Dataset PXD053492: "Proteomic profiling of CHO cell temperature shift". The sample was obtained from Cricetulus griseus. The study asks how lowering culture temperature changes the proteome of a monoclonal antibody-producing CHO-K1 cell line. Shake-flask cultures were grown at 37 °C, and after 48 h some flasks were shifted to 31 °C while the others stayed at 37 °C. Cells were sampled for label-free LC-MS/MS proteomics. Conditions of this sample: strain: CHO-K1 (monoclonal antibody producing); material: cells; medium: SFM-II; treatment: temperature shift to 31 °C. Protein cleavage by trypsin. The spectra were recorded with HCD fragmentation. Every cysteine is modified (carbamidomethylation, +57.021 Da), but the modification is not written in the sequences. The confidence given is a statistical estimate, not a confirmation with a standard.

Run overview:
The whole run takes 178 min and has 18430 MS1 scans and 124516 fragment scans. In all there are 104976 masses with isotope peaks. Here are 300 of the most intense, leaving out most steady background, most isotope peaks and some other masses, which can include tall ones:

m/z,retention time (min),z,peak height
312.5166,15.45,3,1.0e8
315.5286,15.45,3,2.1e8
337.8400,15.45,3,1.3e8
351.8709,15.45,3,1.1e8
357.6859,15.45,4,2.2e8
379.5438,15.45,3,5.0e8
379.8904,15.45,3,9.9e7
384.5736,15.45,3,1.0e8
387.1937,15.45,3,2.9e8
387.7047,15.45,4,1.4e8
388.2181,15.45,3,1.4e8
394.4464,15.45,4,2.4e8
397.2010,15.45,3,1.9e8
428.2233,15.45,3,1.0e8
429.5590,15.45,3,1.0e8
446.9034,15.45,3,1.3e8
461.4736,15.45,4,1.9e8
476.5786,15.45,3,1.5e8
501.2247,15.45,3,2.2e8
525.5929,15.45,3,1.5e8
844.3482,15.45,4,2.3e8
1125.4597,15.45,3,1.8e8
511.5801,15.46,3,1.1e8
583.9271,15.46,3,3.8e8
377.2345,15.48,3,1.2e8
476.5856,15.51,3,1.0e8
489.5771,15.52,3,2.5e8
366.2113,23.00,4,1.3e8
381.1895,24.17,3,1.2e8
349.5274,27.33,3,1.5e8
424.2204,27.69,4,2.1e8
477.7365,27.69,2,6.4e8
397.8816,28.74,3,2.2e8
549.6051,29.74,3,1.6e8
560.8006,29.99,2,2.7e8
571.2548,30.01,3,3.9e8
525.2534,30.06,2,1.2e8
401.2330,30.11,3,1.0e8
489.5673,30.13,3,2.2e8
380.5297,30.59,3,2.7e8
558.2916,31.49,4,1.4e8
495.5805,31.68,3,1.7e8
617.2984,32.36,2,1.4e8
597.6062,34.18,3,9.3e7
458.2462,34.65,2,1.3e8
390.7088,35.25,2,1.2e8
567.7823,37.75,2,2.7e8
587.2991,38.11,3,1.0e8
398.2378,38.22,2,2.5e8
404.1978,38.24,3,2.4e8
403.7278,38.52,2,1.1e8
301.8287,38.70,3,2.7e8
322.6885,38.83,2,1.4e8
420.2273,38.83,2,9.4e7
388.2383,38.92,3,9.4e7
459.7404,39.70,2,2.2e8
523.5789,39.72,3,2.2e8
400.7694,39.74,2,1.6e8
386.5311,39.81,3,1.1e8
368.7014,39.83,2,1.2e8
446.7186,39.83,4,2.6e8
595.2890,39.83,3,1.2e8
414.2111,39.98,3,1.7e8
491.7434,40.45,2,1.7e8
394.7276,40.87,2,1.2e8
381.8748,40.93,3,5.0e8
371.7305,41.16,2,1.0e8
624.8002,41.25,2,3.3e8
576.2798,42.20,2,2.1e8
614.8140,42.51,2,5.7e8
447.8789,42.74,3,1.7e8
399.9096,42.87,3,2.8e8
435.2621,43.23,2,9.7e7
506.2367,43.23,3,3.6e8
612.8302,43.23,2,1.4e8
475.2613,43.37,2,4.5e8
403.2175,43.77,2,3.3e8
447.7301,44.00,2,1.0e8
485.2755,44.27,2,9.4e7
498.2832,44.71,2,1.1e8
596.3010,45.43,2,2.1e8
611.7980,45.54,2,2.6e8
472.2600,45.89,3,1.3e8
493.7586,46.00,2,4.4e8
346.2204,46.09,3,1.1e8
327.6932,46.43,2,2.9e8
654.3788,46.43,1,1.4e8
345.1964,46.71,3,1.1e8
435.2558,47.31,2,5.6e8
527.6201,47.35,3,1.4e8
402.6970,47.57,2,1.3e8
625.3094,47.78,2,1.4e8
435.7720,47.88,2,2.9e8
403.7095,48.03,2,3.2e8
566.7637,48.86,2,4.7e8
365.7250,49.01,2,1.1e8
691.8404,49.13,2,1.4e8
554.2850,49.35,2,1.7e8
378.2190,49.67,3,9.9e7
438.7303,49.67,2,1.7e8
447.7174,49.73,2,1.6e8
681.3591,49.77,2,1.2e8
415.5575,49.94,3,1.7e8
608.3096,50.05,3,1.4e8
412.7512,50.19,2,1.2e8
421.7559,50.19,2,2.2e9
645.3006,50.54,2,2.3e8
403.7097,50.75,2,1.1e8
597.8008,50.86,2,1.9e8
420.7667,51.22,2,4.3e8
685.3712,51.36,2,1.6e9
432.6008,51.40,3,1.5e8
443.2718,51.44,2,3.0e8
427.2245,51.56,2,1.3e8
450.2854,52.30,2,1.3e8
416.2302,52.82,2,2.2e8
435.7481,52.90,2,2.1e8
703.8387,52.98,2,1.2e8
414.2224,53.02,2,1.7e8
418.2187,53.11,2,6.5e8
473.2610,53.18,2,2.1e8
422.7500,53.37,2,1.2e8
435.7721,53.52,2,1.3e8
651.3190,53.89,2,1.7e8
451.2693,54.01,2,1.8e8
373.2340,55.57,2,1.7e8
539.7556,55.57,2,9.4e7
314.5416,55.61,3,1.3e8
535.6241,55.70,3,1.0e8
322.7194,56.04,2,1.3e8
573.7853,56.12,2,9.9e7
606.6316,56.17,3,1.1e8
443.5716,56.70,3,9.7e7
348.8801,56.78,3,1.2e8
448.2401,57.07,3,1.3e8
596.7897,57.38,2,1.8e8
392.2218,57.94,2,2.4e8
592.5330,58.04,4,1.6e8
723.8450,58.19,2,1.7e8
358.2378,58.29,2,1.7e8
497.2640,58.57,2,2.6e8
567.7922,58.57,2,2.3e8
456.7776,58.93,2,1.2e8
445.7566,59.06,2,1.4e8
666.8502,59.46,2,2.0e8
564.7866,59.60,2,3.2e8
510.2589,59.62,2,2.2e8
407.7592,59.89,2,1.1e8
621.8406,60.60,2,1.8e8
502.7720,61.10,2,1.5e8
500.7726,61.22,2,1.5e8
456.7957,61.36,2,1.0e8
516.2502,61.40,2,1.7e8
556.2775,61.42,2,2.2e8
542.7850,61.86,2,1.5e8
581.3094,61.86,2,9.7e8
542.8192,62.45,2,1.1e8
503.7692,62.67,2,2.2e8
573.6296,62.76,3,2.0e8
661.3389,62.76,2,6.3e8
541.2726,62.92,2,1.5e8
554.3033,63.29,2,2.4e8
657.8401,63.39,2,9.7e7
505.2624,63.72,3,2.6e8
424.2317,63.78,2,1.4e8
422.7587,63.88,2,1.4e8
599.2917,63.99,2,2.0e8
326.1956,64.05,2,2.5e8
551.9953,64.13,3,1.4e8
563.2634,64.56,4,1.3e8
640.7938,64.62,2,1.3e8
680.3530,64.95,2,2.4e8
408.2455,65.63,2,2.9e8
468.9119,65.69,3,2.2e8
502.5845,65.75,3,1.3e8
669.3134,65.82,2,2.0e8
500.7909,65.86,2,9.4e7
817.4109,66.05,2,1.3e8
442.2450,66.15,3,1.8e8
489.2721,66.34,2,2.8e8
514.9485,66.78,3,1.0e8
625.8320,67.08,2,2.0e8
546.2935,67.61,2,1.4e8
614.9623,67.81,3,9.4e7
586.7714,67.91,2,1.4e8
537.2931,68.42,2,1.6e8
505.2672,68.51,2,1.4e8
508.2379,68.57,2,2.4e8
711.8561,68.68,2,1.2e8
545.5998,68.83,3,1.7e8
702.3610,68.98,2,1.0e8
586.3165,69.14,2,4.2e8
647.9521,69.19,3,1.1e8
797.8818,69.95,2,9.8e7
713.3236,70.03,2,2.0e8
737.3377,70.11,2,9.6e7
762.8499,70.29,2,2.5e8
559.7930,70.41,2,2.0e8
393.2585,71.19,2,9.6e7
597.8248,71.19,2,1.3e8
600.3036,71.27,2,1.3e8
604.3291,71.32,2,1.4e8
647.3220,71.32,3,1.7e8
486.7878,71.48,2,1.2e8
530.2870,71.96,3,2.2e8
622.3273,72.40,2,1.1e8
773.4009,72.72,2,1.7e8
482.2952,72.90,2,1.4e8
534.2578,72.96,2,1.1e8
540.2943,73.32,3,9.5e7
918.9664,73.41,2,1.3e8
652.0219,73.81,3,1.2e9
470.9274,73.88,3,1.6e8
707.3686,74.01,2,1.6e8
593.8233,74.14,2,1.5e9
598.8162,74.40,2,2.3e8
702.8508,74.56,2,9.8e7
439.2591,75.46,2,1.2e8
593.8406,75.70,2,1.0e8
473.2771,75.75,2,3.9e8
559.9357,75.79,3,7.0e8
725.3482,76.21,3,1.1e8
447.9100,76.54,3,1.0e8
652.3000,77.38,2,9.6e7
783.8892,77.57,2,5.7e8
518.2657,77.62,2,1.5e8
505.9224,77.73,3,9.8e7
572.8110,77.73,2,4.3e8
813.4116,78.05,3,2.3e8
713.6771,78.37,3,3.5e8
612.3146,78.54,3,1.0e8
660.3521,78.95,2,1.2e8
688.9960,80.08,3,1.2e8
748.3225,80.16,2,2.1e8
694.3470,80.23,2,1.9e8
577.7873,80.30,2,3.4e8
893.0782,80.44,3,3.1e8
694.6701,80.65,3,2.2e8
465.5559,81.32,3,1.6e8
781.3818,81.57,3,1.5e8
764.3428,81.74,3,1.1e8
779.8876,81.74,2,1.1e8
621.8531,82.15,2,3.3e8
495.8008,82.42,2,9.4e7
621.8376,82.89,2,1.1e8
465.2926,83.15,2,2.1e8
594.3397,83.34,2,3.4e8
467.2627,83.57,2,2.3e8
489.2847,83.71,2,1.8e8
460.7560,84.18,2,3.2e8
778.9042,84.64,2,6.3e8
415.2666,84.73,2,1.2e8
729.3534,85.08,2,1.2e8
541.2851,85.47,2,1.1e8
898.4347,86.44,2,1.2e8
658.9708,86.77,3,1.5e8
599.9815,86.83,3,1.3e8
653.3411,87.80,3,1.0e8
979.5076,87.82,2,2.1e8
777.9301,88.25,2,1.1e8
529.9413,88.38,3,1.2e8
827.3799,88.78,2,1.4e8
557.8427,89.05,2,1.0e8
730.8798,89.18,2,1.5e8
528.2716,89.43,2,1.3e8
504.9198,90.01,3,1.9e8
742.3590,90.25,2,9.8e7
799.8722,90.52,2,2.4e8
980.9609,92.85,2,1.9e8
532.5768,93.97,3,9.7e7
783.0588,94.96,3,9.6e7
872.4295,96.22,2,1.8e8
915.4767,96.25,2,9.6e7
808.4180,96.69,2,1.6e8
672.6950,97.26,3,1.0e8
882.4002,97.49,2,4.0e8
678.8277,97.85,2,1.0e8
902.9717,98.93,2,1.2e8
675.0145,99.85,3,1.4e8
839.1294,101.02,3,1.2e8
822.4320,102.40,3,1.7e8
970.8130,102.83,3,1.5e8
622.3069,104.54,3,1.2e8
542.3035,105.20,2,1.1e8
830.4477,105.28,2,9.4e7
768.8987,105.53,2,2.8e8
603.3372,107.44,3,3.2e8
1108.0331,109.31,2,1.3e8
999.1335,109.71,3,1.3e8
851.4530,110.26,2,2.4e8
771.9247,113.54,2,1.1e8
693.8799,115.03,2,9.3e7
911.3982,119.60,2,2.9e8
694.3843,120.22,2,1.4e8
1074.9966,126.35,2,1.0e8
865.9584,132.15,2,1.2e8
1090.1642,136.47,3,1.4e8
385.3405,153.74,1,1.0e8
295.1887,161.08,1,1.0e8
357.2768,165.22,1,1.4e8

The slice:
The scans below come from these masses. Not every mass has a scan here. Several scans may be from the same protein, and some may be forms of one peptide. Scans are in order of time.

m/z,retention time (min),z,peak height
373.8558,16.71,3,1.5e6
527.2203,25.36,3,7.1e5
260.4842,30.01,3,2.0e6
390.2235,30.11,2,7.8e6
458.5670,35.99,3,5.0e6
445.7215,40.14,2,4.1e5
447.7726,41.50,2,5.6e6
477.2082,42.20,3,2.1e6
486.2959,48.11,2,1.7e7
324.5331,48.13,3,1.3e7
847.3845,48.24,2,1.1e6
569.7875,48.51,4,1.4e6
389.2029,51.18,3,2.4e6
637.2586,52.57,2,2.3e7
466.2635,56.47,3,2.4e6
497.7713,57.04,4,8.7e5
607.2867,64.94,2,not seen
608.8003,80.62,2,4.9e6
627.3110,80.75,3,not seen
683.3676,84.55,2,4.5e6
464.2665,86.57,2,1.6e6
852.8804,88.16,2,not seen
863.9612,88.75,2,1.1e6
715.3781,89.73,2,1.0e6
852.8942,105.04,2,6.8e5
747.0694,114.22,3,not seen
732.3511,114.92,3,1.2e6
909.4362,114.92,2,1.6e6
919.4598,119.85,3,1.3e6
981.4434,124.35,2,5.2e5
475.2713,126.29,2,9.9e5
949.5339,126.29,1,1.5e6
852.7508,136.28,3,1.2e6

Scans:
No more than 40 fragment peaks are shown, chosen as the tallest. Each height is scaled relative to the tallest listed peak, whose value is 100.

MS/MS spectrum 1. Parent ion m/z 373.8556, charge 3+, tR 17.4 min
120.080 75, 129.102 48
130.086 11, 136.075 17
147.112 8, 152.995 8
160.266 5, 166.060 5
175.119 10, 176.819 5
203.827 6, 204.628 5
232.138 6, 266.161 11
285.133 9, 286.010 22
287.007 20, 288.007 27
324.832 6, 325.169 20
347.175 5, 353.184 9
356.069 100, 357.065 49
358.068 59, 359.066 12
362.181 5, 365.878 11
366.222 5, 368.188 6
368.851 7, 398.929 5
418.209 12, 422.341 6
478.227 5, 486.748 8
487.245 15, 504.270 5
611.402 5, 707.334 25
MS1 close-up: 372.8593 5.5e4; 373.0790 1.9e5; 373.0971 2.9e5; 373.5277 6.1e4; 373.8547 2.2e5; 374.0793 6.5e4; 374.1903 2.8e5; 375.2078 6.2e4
Interpretation: unassigned

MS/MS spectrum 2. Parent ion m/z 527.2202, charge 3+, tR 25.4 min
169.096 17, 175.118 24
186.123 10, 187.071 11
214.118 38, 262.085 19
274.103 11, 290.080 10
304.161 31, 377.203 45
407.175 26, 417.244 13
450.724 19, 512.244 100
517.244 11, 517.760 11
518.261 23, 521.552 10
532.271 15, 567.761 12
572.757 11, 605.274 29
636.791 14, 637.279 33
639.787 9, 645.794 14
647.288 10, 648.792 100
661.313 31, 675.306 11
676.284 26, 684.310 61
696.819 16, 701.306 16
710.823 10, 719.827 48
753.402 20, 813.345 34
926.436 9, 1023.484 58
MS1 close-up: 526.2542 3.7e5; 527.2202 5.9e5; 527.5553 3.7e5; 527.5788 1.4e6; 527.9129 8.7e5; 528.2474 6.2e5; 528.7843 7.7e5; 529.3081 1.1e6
Interpretation: CEQEDEKEDLER (99%)
Identified fragments: [(175.118, "y1"), (262.085, "a2"), (290.080, "b2"), (304.161, "y2"), (417.244, "y3"), (450.724, "y7-H2O++"), (517.244, "y8++"), (532.271, "y4"), (572.757, "y9-H2O++"), (636.791, "y10-H2O++"), (637.279, "y10-NH3++"), (645.794, "y10++"), (661.313, "y5"), (701.306, "y11-H2O++")]

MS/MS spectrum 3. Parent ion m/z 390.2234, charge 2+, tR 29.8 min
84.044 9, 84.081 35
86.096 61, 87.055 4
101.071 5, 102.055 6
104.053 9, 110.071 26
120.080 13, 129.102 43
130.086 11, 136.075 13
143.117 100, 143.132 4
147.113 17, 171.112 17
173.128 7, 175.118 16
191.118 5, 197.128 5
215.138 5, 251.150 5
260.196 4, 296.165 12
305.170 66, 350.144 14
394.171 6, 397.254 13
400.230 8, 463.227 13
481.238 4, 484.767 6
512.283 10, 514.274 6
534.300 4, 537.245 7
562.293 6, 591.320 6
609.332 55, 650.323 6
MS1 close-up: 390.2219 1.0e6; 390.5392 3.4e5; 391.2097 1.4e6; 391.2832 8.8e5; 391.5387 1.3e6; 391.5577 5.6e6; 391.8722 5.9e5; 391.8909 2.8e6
Interpretation: GLPDHLK (99%)
Identified fragments: [(84.081, "immonium K-NH3"), (86.096, "immonium L/I"), (110.071, "immonium H"), (129.102, "y1-H2O"), (130.086, "y1-NH3"), (143.117, "a2"), (147.113, "y1"), (171.112, "b2"), (251.150, "internal HL"), (260.196, "y2"), (296.165, "y5-H2O++"), (305.170, "y5++"), (350.144, "internal PDH"), (397.254, "y3"), (463.227, "internal LPDH"), (512.283, "y4"), (591.320, "y5-H2O"), (609.332, "y5")]

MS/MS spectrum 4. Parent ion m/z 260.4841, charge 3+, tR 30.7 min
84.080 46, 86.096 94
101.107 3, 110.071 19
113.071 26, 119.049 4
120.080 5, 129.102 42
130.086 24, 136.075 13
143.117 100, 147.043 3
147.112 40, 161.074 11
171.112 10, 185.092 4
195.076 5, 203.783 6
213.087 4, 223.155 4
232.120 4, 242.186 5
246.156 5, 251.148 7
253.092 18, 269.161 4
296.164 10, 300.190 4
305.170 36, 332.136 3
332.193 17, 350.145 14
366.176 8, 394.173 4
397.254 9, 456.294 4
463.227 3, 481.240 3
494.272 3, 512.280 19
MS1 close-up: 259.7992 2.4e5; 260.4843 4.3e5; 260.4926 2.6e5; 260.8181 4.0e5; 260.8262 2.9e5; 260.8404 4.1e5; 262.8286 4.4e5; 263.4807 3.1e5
Same neutral mass as scan 3, at another charge. Recurring here: scan 3's b2, y1, y3, y4 and y5++.
Interpretation: GLPDHLK (98%)
Identified fragments: [(84.080, "immonium K-NH3"), (86.096, "immonium L/I"), (101.107, "immonium K"), (110.071, "immonium H"), (129.102, "y1-H2O"), (130.086, "y1-NH3"), (143.117, "a2"), (147.112, "y1"), (171.112, "b2"), (185.092, "internal PD-CO"), (203.783, "y5+++"), (213.087, "internal PD"), (223.155, "internal HL-CO"), (242.186, "y2-H2O"), (251.148, "internal HL"), (253.092, "internal DH"), (296.164, "y5-H2O++"), (305.170, "y5++"), (350.145, "internal PDH"), (366.176, "internal DHL"), (397.254, "y3"), (463.227, "internal LPDH"), (494.272, "y4-H2O"), (512.280, "y4")]

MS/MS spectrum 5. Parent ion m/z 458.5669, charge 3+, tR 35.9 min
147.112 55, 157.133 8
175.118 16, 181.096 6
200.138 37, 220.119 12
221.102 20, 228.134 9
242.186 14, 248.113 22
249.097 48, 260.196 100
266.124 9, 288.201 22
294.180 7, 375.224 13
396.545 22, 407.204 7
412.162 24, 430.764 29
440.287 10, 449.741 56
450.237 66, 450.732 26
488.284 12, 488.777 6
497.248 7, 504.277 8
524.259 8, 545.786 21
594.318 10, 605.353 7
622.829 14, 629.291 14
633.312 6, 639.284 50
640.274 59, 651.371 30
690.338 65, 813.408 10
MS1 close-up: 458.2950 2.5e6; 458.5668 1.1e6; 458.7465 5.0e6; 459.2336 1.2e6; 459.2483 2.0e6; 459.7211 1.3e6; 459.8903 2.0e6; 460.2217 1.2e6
Interpretation: [Acetyl]-SGPDDVRPVPHR (90%)
Identified fragments: [(175.118, "y1"), (396.545, "y10+++"), (430.764, "y7++"), (488.284, "y8++"), (545.786, "y9++"), (594.318, "y10++"), (605.353, "y5"), (622.829, "y11++")]

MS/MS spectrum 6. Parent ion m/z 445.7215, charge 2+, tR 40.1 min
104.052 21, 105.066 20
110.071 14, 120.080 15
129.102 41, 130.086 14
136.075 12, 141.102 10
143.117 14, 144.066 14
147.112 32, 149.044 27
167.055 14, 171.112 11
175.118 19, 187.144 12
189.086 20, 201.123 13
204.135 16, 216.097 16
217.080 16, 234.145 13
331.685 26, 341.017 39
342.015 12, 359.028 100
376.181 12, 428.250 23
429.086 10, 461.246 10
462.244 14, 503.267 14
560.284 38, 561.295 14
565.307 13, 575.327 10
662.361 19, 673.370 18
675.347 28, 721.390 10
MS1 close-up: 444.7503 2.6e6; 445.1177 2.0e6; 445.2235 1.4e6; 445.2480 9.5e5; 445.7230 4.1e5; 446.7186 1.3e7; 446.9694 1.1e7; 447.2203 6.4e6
Interpretation: SQWLNDK (85%)
Identified fragments: [(129.102, "y1-H2O"), (130.086, "y1-NH3"), (147.112, "y1"), (216.097, "b2"), (376.181, "y3"), (675.347, "y5")]

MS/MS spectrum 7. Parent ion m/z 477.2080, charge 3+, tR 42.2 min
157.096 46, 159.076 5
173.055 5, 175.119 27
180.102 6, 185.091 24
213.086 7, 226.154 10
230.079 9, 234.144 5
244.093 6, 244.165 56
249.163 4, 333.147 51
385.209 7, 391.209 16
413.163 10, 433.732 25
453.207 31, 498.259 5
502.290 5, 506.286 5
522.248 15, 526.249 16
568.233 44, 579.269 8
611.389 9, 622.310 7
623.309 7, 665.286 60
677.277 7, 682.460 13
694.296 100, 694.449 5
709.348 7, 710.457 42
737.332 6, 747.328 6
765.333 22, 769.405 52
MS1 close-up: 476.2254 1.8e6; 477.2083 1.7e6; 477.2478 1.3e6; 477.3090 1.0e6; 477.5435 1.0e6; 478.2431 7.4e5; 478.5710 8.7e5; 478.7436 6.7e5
Interpretation: RYAMGDAPDYDR (99%)
Identified fragments: [(173.055, "internal GD"), (175.119, "y1"), (185.091, "internal PD-CO"), (213.086, "internal PD"), (244.093, "internal GDA"), (333.147, "y5++"), (391.209, "b3"), (453.207, "y3"), (522.248, "b4"), (568.233, "y4"), (579.269, "b5"), (665.286, "y5"), (694.296, "b6"), (747.328, "b7-H2O"), (765.333, "b7")]

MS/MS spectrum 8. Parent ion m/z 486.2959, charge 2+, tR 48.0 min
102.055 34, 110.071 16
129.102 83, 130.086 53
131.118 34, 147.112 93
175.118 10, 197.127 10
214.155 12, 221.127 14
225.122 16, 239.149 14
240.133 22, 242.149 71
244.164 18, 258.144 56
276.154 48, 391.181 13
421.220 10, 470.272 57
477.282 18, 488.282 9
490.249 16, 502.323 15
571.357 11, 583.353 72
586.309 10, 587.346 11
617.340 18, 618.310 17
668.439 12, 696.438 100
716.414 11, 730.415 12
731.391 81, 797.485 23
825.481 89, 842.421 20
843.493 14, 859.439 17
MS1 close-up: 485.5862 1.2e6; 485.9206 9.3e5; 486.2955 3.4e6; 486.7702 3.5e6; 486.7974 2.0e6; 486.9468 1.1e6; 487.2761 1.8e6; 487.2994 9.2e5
Interpretation: VRVDILEK (99%)
Identified fragments: [(102.055, "immonium E"), (129.102, "y1-H2O"), (130.086, "y1-NH3"), (147.112, "y1"), (239.149, "b2-NH3"), (258.144, "y2-H2O"), (276.154, "y2"), (470.272, "b4"), (502.323, "y4"), (583.353, "b5"), (617.340, "y5"), (668.439, "a6"), (696.438, "b6"), (716.414, "y6"), (797.485, "a7"), (825.481, "b7")]

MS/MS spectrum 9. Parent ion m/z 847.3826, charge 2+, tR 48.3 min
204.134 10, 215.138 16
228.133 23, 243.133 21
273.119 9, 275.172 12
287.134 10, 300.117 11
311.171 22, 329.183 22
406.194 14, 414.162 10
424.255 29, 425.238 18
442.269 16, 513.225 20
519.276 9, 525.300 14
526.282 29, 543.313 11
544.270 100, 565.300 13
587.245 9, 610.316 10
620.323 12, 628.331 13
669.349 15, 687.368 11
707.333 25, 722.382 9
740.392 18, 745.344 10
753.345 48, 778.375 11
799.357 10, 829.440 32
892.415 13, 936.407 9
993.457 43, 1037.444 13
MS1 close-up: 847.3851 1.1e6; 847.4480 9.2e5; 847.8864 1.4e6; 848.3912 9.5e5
Interpretation: TSPSDNVTNAYPGDAGK (99%)
Identified fragments: [(204.134, "y2"), (275.172, "y3"), (287.134, "internal TNA"), (300.117, "internal PSD"), (414.162, "internal PSDN"), (544.270, "y6"), (707.333, "y7"), (753.345, "y15++"), (778.375, "y8"), (892.415, "y9"), (993.457, "y10")]

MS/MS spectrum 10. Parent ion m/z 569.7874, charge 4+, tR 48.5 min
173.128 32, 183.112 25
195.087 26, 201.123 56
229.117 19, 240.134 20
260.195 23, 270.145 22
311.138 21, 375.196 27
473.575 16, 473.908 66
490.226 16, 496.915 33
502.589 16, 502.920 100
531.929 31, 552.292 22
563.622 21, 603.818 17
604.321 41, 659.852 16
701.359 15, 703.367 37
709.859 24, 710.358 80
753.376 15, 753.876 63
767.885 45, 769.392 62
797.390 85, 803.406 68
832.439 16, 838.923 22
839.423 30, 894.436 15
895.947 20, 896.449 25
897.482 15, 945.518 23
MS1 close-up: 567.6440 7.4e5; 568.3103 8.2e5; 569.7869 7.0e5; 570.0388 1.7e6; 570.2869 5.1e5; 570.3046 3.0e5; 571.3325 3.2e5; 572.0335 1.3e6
Interpretation: GSLDLNAAESGVQHKPSAPQGGR (90%)
Identified fragments: [(240.134, "b3-H2O"), (659.852, "y13++"), (703.367, "y14++"), (767.885, "y15++"), (769.392, "y8"), (803.406, "y16++"), (838.923, "y17++"), (839.423, "y17++ isotope"), (895.947, "y18++"), (896.449, "y18++ isotope"), (897.482, "y9")]

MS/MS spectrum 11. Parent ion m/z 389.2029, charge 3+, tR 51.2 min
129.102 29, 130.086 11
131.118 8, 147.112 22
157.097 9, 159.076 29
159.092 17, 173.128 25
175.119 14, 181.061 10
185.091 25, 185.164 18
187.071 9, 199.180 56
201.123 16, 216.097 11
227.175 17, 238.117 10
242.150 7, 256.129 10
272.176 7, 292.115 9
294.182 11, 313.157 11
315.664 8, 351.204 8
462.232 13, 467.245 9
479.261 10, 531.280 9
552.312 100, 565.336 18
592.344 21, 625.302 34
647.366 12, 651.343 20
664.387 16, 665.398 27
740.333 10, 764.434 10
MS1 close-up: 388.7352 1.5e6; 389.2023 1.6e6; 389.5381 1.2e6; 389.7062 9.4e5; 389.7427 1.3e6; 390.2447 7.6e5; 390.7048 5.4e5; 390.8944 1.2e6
Relative to scan 6, this peptide measures about 275.16 Da heavier. Shared peaks include scan 6's b2 and y1. Moved by the same mass: scan 6's y3 to 651.343 (y5 here).
Interpretation: SQWLNDKFK (99%)
Identified fragments: [(129.102, "y1-H2O"), (130.086, "y1-NH3"), (147.112, "y1"), (159.092, "immonium W"), (216.097, "b2"), (294.182, "y2"), (467.245, "y7-NH3++"), (531.280, "y8-NH3++"), (651.343, "y5"), (764.434, "y6")]

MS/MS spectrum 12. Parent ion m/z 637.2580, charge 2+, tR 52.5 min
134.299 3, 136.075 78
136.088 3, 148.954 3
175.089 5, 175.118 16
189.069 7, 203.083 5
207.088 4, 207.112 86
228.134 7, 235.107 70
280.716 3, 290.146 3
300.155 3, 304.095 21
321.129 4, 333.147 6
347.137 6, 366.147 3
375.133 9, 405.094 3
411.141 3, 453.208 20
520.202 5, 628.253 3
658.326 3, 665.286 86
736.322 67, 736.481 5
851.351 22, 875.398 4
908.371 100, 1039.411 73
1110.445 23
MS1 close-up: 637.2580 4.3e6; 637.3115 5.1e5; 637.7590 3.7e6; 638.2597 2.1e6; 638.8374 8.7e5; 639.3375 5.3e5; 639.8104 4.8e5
Against scan 7, the neutral mass is about 156.10 Da lighter. Recurring here: that scan's y1, y3, y5 and y5++. Shifted by that mass: scan 7's b3 to 235.107 (b2 here), b4 to 366.147 (b3 here).
Interpretation: YAMGDAPDYDR (99%)
Identified fragments: [(136.075, "immonium Y"), (175.089, "internal AM-CO"), (175.118, "y1"), (189.069, "internal MG"), (203.083, "internal AM"), (207.112, "a2"), (235.107, "b2"), (290.146, "y2"), (304.095, "internal MGD"), (333.147, "y5++"), (366.147, "b3"), (375.133, "internal AMGD"), (453.208, "y3"), (628.253, "precursor-H2O++"), (665.286, "y5"), (736.322, "y6"), (851.351, "y7"), (908.371, "y8"), (1039.411, "y9"), (1110.445, "y10")]

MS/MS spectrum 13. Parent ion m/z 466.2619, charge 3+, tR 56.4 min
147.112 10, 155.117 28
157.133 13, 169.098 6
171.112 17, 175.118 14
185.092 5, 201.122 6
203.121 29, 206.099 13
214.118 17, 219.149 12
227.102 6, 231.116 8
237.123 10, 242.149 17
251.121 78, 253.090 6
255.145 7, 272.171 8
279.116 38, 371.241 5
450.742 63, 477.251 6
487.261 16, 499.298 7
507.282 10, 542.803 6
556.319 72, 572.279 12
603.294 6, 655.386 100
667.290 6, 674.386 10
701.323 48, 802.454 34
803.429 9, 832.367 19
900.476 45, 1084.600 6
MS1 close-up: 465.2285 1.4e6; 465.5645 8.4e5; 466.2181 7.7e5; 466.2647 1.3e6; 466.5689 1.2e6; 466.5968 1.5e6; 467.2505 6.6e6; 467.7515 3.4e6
Interpretation: AAAVALPEEELKR (99%)
Identified fragments: [(175.118, "y1"), (214.118, "b3"), (242.149, "internal AAV"), (450.742, "y7++"), (507.282, "y8++"), (542.803, "y9++"), (674.386, "y5"), (803.429, "y6"), (900.476, "y7"), (1084.600, "y9")]
Another precursor seems to contribute: MFVGQVPR, charge 2, m/z 467.25; its peaks: y2 272.171, b2 279.116, y3 371.241, y4 499.298, y5 556.319, y6 655.386, y7 802.454

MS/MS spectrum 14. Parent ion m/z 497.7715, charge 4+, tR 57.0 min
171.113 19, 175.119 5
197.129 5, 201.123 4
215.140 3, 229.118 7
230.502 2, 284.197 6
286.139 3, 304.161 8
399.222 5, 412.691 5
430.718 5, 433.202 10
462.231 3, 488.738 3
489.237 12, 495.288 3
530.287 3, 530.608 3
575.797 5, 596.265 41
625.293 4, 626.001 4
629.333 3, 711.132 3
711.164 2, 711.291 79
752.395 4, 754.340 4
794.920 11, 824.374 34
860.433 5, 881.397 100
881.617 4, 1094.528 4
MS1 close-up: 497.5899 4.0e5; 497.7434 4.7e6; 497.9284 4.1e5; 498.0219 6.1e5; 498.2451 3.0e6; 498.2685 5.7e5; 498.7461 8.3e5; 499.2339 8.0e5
Interpretation: LTGKPGQVLPHPELCSVR (90%)
Identified fragments: [(175.119, "y1"), (197.129, "b2-H2O"), (215.140, "b2"), (430.718, "y7++"), (530.287, "y14+++"), (794.920, "y14++"), (860.433, "y7"), (1094.528, "y9")]
Another precursor seems to contribute: LGLDYEER, charge 2, m/z 497.74; its peaks: b2 171.113, b3 284.197, y2 304.161, b4 399.222, y3 433.202, y4 596.265, y7 881.397

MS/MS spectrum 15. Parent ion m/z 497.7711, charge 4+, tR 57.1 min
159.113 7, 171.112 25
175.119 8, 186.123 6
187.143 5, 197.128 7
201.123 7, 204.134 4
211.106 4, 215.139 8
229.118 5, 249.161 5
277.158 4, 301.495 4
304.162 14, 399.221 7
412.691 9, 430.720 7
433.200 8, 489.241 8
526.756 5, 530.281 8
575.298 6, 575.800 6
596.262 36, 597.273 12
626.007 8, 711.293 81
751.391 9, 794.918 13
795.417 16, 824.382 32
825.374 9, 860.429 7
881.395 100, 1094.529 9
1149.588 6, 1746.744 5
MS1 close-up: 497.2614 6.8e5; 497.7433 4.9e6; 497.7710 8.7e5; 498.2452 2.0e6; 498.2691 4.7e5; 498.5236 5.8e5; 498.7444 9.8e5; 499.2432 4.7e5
Same precursor as scan 14 and at about the same time. Shared peaks include that scan's b2, y1, y7, y7++, y9, y14++ and y14+++.
Interpretation: LTGKPGQVLPHPELCSVR (90%)
Identified fragments: [(175.119, "y1"), (187.143, "a2"), (197.128, "b2-H2O"), (215.139, "b2"), (249.161, "b5++"), (430.720, "y7++"), (530.281, "y14+++"), (794.918, "y14++"), (795.417, "y14++ isotope"), (860.429, "y7"), (1094.529, "y9")]

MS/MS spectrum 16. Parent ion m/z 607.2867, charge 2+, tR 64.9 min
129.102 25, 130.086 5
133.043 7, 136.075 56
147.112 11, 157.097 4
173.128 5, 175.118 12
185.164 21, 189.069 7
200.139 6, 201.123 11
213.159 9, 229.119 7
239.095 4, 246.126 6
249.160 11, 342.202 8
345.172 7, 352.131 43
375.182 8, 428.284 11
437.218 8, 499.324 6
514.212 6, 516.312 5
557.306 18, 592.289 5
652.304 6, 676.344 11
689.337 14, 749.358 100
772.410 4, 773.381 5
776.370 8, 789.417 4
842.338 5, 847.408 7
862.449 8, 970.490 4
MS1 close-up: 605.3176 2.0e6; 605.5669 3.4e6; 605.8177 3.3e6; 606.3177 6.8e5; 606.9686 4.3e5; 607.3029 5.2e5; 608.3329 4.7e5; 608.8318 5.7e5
Interpretation: MGYIPSASMTR (99%)
Identified fragments: [(136.075, "immonium Y"), (175.118, "y1"), (189.069, "b2"), (352.131, "b3"), (375.182, "y7++"), (652.304, "y6"), (749.358, "y7"), (862.449, "y8")]

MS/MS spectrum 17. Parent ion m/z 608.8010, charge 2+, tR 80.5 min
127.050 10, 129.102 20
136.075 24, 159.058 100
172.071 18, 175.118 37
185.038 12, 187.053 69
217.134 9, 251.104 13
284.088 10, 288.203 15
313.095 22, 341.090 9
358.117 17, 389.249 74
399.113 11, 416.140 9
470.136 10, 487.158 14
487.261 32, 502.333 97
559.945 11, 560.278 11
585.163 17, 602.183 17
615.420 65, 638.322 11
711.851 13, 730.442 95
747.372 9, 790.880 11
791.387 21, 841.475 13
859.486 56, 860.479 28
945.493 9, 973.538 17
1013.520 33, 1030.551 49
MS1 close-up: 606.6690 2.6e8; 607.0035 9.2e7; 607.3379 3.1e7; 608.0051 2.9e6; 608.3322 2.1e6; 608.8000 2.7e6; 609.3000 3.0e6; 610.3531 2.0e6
Interpretation: YYCDTIILR (90%)
Identified fragments: [(136.075, "immonium Y"), (175.118, "y1"), (288.203, "y2"), (487.158, "b3"), (602.183, "b4"), (615.420, "y5"), (730.442, "y6")]

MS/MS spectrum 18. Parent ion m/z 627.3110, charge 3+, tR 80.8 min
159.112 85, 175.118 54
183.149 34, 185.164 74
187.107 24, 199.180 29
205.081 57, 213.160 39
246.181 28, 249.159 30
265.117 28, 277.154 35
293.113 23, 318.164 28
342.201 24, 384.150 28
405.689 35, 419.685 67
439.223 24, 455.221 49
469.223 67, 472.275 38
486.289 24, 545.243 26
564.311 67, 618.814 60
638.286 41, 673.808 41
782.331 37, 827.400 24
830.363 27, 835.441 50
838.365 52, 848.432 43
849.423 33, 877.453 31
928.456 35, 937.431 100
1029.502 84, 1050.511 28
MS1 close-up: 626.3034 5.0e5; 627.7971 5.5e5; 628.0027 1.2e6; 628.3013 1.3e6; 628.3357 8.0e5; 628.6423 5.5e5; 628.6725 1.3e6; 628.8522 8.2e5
Interpretation: VDSRAPGSGTTTSGGGGRTR selected as M+3 (50%)
Identified fragments: [(175.118, "y1"), (187.107, "a2"), (405.689, "b9-NH3++"), (827.400, "b9"), (848.432, "y9"), (928.456, "b10"), (1029.502, "b11"), (1050.511, "y11")]

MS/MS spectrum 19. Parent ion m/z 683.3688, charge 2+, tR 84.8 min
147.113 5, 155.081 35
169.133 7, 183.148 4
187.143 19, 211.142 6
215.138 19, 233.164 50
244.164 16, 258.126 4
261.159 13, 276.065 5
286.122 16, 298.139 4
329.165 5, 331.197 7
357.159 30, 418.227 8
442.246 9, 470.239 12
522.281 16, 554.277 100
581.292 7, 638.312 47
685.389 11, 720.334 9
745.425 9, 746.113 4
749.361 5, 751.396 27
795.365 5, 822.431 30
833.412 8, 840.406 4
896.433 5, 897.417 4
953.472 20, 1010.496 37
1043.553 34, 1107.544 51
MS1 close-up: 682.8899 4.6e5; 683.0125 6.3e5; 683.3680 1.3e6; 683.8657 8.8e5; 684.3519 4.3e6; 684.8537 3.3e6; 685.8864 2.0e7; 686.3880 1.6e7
Interpretation: FLQFFKHSSPK (65%)
Identified fragments: [(147.113, "y1"), (233.164, "a2"), (244.164, "y2"), (261.159, "b2"), (331.197, "y3"), (418.227, "y4")]

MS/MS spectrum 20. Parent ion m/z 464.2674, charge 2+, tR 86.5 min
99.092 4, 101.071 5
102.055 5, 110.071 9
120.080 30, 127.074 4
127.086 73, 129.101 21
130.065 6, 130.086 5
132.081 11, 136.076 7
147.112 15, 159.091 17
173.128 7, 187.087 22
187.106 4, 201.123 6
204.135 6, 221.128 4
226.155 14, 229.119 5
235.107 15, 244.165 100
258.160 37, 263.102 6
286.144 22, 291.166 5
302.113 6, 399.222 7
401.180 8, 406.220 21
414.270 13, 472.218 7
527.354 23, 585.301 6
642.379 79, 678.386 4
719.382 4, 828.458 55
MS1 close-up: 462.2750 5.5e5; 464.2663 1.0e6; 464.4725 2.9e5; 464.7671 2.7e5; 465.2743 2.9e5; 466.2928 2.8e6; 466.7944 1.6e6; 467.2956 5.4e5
Interpretation: VWDLGLPK (99%)
Identified fragments: [(129.101, "y1-H2O"), (130.086, "y1-NH3"), (147.112, "y1"), (159.091, "immonium W"), (201.123, "internal DL-CO"), (226.155, "y2-H2O"), (229.119, "internal DL"), (244.165, "y2"), (258.160, "a2"), (302.113, "internal WD"), (399.222, "internal DLGL"), (401.180, "b3"), (406.220, "y7-NH3++"), (414.270, "y4"), (472.218, "internal WDLG"), (527.354, "y5"), (642.379, "y6"), (828.458, "y7")]

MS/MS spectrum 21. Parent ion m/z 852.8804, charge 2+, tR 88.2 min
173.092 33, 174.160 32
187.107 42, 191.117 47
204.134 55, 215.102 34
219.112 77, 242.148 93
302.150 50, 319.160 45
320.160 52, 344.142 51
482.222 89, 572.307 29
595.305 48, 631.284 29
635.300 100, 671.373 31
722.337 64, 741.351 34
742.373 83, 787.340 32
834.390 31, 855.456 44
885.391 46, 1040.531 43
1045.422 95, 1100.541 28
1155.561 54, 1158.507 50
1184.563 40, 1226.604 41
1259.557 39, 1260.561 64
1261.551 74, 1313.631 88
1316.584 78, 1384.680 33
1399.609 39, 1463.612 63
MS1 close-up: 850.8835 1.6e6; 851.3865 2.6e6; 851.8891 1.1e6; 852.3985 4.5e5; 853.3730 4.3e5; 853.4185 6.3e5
Interpretation: IQM[Oxidation]GTLCYSPDFEK (99%)
Identified fragments: [(242.148, "b2"), (635.300, "y5"), (722.337, "y6"), (787.340, "y13-H2O++"), (885.391, "y7"), (1045.422, "y8"), (1158.507, "y9"), (1259.557, "y10"), (1316.584, "y11"), (1399.609, "y12-CH4SO"), (1463.612, "y12")]
Another precursor seems to contribute: FATASADGQIFIYDGK, charge 2, m/z 852.42; its peaks: y2 204.134, b2 219.112, y3 319.160, b3 320.160, y4 482.222, y5 595.305, y6 742.373, y7 855.456, y9 1040.531, y10 1155.561, y11 1226.604, y12 1313.631

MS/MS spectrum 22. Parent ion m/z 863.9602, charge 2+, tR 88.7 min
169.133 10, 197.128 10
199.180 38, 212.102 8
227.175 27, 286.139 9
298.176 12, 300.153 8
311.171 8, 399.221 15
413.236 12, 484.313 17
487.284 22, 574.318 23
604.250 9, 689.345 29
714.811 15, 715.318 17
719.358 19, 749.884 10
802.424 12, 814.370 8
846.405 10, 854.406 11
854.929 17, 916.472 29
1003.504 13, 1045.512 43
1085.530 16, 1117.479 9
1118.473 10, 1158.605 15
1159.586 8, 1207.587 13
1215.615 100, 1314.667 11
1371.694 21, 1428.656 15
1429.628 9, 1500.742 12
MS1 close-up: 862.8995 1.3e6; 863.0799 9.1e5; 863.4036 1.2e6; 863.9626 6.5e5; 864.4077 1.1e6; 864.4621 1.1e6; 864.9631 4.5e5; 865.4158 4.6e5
Interpretation: LLEGVGLENIDSPAATK (99%)
Identified fragments: [(199.180, "a2"), (227.175, "b2"), (286.139, "internal EGV"), (300.153, "internal LEG"), (399.221, "internal LEGV"), (413.236, "b4"), (487.284, "y5"), (574.318, "y6"), (689.345, "y7"), (802.424, "y8"), (916.472, "y9"), (1045.512, "y10"), (1158.605, "y11"), (1215.615, "y12"), (1314.667, "y13"), (1371.694, "y14"), (1500.742, "y15")]

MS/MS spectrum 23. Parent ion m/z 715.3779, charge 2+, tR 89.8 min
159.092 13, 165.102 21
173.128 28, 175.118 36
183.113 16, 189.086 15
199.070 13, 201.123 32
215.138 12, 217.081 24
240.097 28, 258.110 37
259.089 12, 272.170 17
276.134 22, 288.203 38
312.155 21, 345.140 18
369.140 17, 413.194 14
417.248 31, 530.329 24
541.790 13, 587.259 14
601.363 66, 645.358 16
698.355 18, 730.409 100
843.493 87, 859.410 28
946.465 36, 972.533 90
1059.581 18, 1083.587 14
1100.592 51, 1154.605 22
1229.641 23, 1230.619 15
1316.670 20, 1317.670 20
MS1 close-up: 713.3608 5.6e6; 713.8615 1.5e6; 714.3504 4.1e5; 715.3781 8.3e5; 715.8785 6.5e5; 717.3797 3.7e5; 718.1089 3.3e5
Interpretation: LSEQELEALELR (99%)
Identified fragments: [(173.128, "a2"), (175.118, "y1"), (183.113, "b2-H2O"), (189.086, "internal SE-CO"), (199.070, "internal SE-H2O"), (201.123, "b2"), (217.081, "internal SE"), (240.097, "internal EQ-H2O"), (258.110, "internal EQ"), (288.203, "y2"), (312.155, "b3-H2O"), (345.140, "internal SEQ"), (417.248, "y3"), (530.329, "y4"), (541.790, "y9-H2O++"), (601.363, "y5"), (730.409, "y6"), (843.493, "y7"), (972.533, "y8"), (1100.592, "y9"), (1229.641, "y10"), (1316.670, "y11"), (1317.670, "y11 isotope")]

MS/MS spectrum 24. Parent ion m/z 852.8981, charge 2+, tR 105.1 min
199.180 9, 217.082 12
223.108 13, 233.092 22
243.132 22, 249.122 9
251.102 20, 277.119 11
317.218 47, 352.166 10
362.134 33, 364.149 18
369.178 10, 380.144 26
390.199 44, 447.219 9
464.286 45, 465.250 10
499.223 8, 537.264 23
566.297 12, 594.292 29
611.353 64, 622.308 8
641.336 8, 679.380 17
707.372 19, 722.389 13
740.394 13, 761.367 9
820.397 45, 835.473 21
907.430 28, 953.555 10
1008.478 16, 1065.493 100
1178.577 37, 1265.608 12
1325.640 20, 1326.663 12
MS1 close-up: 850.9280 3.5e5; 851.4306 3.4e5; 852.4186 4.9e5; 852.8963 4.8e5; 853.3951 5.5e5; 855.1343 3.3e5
Interpretation: YSEFLGTSPWFAGDK (99%)
Identified fragments: [(217.082, "internal SE"), (223.108, "a2"), (233.092, "b2-H2O"), (249.122, "internal EF-CO"), (251.102, "b2"), (277.119, "internal EF"), (362.134, "b3-H2O"), (364.149, "internal SEF"), (380.144, "b3"), (390.199, "y4"), (537.264, "y5"), (820.397, "y7"), (907.430, "y8"), (1008.478, "y9"), (1065.493, "y10"), (1178.577, "y11"), (1325.640, "y12")]

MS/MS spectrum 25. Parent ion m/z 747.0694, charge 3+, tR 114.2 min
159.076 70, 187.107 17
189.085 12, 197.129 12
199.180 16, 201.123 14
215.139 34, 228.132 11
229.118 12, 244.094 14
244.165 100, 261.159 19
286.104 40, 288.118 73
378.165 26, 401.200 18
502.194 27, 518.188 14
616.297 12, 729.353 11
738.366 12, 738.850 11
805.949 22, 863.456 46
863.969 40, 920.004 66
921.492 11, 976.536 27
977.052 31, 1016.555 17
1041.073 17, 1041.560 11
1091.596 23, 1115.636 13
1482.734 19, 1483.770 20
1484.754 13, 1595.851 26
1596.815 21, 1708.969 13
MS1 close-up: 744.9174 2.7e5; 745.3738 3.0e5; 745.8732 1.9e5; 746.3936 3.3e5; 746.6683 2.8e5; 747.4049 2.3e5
Interpretation: SAEILDSDVLDRPLNIMIPK (90%)
Identified fragments: [(159.076, "b2"), (201.123, "internal LD-CO"), (228.132, "internal LN"), (229.118, "internal LD"), (244.165, "y2"), (288.118, "b3"), (401.200, "b4"), (805.949, "y14++"), (863.456, "y15++"), (920.004, "y16++"), (976.536, "y17++"), (1041.073, "y18++")]

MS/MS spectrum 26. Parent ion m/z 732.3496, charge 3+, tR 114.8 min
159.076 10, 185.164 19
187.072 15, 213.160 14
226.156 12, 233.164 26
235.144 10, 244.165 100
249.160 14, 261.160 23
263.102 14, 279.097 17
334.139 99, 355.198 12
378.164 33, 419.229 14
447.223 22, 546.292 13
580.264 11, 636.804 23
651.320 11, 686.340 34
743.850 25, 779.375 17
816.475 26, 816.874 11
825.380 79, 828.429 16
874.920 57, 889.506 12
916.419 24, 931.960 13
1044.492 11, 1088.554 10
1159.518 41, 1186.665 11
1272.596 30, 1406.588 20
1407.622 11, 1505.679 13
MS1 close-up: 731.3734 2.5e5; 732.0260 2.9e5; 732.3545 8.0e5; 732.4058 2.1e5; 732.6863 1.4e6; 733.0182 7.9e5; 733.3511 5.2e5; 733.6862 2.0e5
Interpretation: ADFLVYDVLDQHQMFEPK (99%)
Identified fragments: [(159.076, "a2"), (185.164, "internal LV-CO"), (187.072, "b2"), (213.160, "internal LV"), (226.156, "y2-H2O"), (233.164, "internal FL-CO"), (244.165, "y2"), (261.160, "internal FL"), (263.102, "internal DF"), (279.097, "internal YD"), (334.139, "b3"), (355.198, "y3-H2O"), (378.164, "internal VYD"), (419.229, "a4"), (447.223, "b4"), (546.292, "b5"), (580.264, "y9++"), (636.804, "y10++"), (651.320, "y5"), (686.340, "y11++"), (743.850, "y12++"), (779.375, "y6"), (816.874, "y13-NH3++"), (825.380, "y13++"), (874.920, "y14++"), (1044.492, "y8"), (1159.518, "y9"), (1272.596, "y10")]

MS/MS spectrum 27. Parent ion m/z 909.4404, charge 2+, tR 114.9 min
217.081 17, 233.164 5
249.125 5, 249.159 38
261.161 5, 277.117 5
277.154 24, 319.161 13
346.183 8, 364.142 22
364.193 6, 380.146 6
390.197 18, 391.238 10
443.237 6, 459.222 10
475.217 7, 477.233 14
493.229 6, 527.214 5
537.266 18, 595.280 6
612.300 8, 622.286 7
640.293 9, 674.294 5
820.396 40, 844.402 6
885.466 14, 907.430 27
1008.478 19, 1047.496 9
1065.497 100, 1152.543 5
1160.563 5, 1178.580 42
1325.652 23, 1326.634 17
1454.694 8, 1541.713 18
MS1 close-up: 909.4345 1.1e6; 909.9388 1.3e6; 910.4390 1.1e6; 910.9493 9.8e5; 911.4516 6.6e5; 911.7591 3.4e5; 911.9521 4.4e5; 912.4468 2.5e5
Against scan 24, this peptide measures about 113.08 Da heavier. Shared peaks include scan 24's y4, y5, y7, y8, y9, y10, y11 and y12. Moved by the same mass: that scan's b3 to 493.229 (b4 here).
Interpretation: LYSEFLGTSPWFAGDK (99%)
Identified fragments: [(217.081, "internal SE"), (233.164, "internal FL-CO"), (249.125, "internal EF-CO"), (249.159, "a2"), (261.161, "internal FL"), (277.117, "internal EF"), (277.154, "b2"), (319.161, "y3"), (380.146, "internal YSE"), (390.197, "y4"), (475.217, "b4-H2O"), (477.233, "internal SEFL"), (493.229, "b4"), (527.214, "internal YSEF"), (537.266, "y5"), (612.300, "a5"), (622.286, "b5-H2O"), (640.293, "b5"), (674.294, "internal PWFAGD"), (820.396, "y7"), (907.430, "y8"), (1008.478, "y9"), (1047.496, "y10-H2O"), (1065.497, "y10"), (1160.563, "y11-H2O"), (1178.580, "y11"), (1325.652, "y12"), (1454.694, "y13"), (1541.713, "y14")]

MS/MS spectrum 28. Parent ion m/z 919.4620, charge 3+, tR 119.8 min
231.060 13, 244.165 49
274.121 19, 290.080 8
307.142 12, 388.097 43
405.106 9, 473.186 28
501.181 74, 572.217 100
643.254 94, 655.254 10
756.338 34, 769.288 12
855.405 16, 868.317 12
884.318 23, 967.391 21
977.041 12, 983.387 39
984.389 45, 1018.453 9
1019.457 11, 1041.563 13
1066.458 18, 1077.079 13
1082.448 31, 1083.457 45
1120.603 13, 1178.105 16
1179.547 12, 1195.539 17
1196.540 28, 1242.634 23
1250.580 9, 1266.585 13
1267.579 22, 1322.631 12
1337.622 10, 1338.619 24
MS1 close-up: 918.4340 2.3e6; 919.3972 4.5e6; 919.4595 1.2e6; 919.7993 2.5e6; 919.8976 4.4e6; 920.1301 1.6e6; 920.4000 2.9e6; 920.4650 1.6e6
Interpretation: ICEDSAEILDSDVLDRPLNIMIPK (60%)
Identified fragments: [(244.165, "y2"), (274.121, "b2")]

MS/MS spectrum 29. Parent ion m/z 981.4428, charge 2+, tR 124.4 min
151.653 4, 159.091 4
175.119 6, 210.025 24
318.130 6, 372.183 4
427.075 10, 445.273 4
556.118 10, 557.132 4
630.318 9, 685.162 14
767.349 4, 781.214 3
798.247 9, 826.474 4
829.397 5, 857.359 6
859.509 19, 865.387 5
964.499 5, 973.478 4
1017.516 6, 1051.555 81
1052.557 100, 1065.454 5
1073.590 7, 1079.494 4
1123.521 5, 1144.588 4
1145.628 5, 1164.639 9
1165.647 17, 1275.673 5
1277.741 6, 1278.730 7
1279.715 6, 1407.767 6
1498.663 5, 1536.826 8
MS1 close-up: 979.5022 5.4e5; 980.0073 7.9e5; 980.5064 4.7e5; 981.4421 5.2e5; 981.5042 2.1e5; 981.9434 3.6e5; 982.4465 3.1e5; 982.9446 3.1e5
Interpretation: none found

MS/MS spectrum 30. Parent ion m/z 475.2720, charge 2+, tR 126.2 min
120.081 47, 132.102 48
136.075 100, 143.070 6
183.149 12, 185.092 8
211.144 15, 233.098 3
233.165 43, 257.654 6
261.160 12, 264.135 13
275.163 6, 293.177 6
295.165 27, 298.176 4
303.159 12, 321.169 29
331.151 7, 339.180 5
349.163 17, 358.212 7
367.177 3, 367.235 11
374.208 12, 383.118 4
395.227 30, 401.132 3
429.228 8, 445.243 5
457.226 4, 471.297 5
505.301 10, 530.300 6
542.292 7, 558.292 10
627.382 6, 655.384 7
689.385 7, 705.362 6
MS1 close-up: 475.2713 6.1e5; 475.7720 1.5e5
Interpretation: FLPSPLYL (98%)
Identified fragments: [(120.081, "immonium F"), (132.102, "y1"), (136.075, "immonium Y"), (183.149, "internal LP-CO"), (185.092, "internal PS"), (211.144, "internal LP"), (233.165, "a2"), (261.160, "b2"), (295.165, "y2"), (298.176, "internal LPS"), (358.212, "b3"), (374.208, "internal PLY"), (395.227, "internal LPSP"), (445.243, "b4"), (505.301, "y4"), (542.292, "b5"), (558.292, "internal PSPLY"), (627.382, "a6"), (655.384, "b6"), (689.385, "y6")]

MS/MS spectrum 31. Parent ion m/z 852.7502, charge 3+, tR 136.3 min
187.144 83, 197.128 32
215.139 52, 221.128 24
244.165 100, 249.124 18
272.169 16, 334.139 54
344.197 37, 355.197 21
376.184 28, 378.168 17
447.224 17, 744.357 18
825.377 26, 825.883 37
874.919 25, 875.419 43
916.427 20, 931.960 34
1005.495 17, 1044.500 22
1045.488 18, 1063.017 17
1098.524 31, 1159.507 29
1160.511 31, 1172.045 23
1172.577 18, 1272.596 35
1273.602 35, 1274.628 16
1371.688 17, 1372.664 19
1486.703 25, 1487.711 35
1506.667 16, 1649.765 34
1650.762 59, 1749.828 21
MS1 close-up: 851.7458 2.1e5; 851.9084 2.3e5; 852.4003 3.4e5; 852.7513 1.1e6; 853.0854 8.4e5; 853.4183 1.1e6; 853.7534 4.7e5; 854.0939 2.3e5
Compared with scan 26, the neutral mass is about 361.20 Da heavier. Recurring here: scan 26's y2, y8, y9, y10, y13++ and y14++.
Interpretation: ITFADFLVYDVLDQHQMFEPK (99%)
Identified fragments: [(187.144, "a2"), (197.128, "b2-H2O"), (215.139, "b2"), (221.128, "internal TF-CO"), (244.165, "y2"), (249.124, "internal TF"), (334.139, "internal FAD"), (344.197, "b3-H2O"), (355.197, "y3-H2O"), (376.184, "internal DFL"), (378.168, "internal VYD"), (447.224, "internal ADFL"), (825.377, "y13++"), (825.883, "y13++ isotope"), (874.919, "y14++"), (875.419, "y14++ isotope"), (916.427, "y7"), (1044.500, "y8"), (1159.507, "y9"), (1160.511, "y9 isotope"), (1272.596, "y10"), (1273.602, "y10 isotope"), (1371.688, "y11"), (1486.703, "y12"), (1487.711, "y12 isotope"), (1649.765, "y13"), (1650.762, "y13 isotope")]

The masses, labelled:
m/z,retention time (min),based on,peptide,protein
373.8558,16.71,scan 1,unlabelled,-
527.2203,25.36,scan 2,CEQEDEKEDLER,Rab3gap1
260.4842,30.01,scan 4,GLPDHLK,Glutathione S-transferase Mu 4 (G3IKC3)
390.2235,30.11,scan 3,GLPDHLK,Glutathione S-transferase Mu 4 (G3IKC3)
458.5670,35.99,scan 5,[Acetyl]-SGPDDVRPVPHR,Cdkn1a
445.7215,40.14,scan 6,SQWLNDK,Glutathione S-transferase Mu 4 (G3IKC3)
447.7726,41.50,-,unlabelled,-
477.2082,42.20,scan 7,RYAMGDAPDYDR,Glutathione S-transferase Mu 4 (G3IKC3)
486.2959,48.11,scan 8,VRVDILEK,Glutathione S-transferase Mu 4 (G3IKC3)
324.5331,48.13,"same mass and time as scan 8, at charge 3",VRVDILEK,Glutathione S-transferase Mu 4 (G3IKC3)
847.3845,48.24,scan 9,TSPSDNVTNAYPGDAGK,Rab3gap1
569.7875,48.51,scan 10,GSLDLNAAESGVQHKPSAPQGGR,Rab14
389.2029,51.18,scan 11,SQWLNDKFK,Glutathione S-transferase Mu 4 (G3IKC3)
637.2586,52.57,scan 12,YAMGDAPDYDR,Glutathione S-transferase Mu 4 (G3IKC3)
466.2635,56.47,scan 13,AAAVALPEEELKR,Rab3gap1
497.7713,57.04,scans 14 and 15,LTGKPGQVLPHPELCSVR,Protein-lysine N-trimethyltransferase SMYD5 (G3HYB5)
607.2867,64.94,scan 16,MGYIPSASMTR,Protein NDRG3 (A0A9J7G7Z1)
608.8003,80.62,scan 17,YYCDTIILR,RNA-binding protein 10 (G3H8D3)
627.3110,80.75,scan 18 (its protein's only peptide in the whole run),VDSRAPGSGTTTSGGGGRTR selected as M+3 (only a guess),"Dchs1, if the peptide is right (rests on one peptide)"
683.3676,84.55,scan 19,FLQFFKHSSPK (uncertain),"Transportin-1 (A0A061IFX0), if the peptide is right"
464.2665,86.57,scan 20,VWDLGLPK,Cdkn1a
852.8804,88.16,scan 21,IQM[Oxidation]GTLCYSPDFEK,Glutathione S-transferase Mu 4 (G3IKC3)
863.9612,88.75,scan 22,LLEGVGLENIDSPAATK,Dnajc13
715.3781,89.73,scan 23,LSEQELEALELR,RNA-binding protein 10 (G3H8D3)
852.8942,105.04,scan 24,YSEFLGTSPWFAGDK,Glutathione S-transferase Mu 4 (G3IKC3)
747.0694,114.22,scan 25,SAEILDSDVLDRPLNIMIPK,Transportin-1 (A0A061IFX0)
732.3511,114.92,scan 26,ADFLVYDVLDQHQMFEPK,Glutathione S-transferase Mu 4 (G3IKC3)
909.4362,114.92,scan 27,LYSEFLGTSPWFAGDK,Glutathione S-transferase Mu 4 (G3IKC3)
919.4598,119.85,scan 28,ICEDSAEILDSDVLDRPLNIMIPK (uncertain),"Transportin-1 (A0A061IFX0), if the peptide is right"
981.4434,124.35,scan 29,unlabelled,-
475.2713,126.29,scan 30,FLPSPLYL,Glutathione S-transferase Mu 4 (G3IKC3)
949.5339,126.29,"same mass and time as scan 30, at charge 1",FLPSPLYL,Glutathione S-transferase Mu 4 (G3IKC3)
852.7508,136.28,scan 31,ITFADFLVYDVLDQHQMFEPK,Glutathione S-transferase Mu 4 (G3IKC3)

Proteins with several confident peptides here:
- Scans 2, 9 and 13: 3 peptides of Rab3 GTPase-activating protein catalytic subunit (Rab3gap1, A0A8C2QMQ4). These scans cover residues 535-551, 858-869 and 911-923 of its 988 residues.
- Scans 3, 4, 6, 7, 8, 11, 12, 21, 24, 26, 27, 30 and 31: 12 peptides of Glutathione S-transferase Mu 4 (I79_024324, G3IKC3). These scans cover residues 554-574, 617-624, 631-644, 652-695 and 725-732 of its 740 residues.
- Scans 5 and 20: 2 peptides of Cyclin-dependent kinase inhibitor 1 (Cdkn1a, A0A9J7H8C1). These scans cover residues 15-26 and 80-87 of its 176 residues.
- Scans 17 and 23: 2 peptides of RNA-binding protein 10 (I79_006633, G3H8D3). These scans cover residues 676-684 and 1075-1086 of its 1206 residues.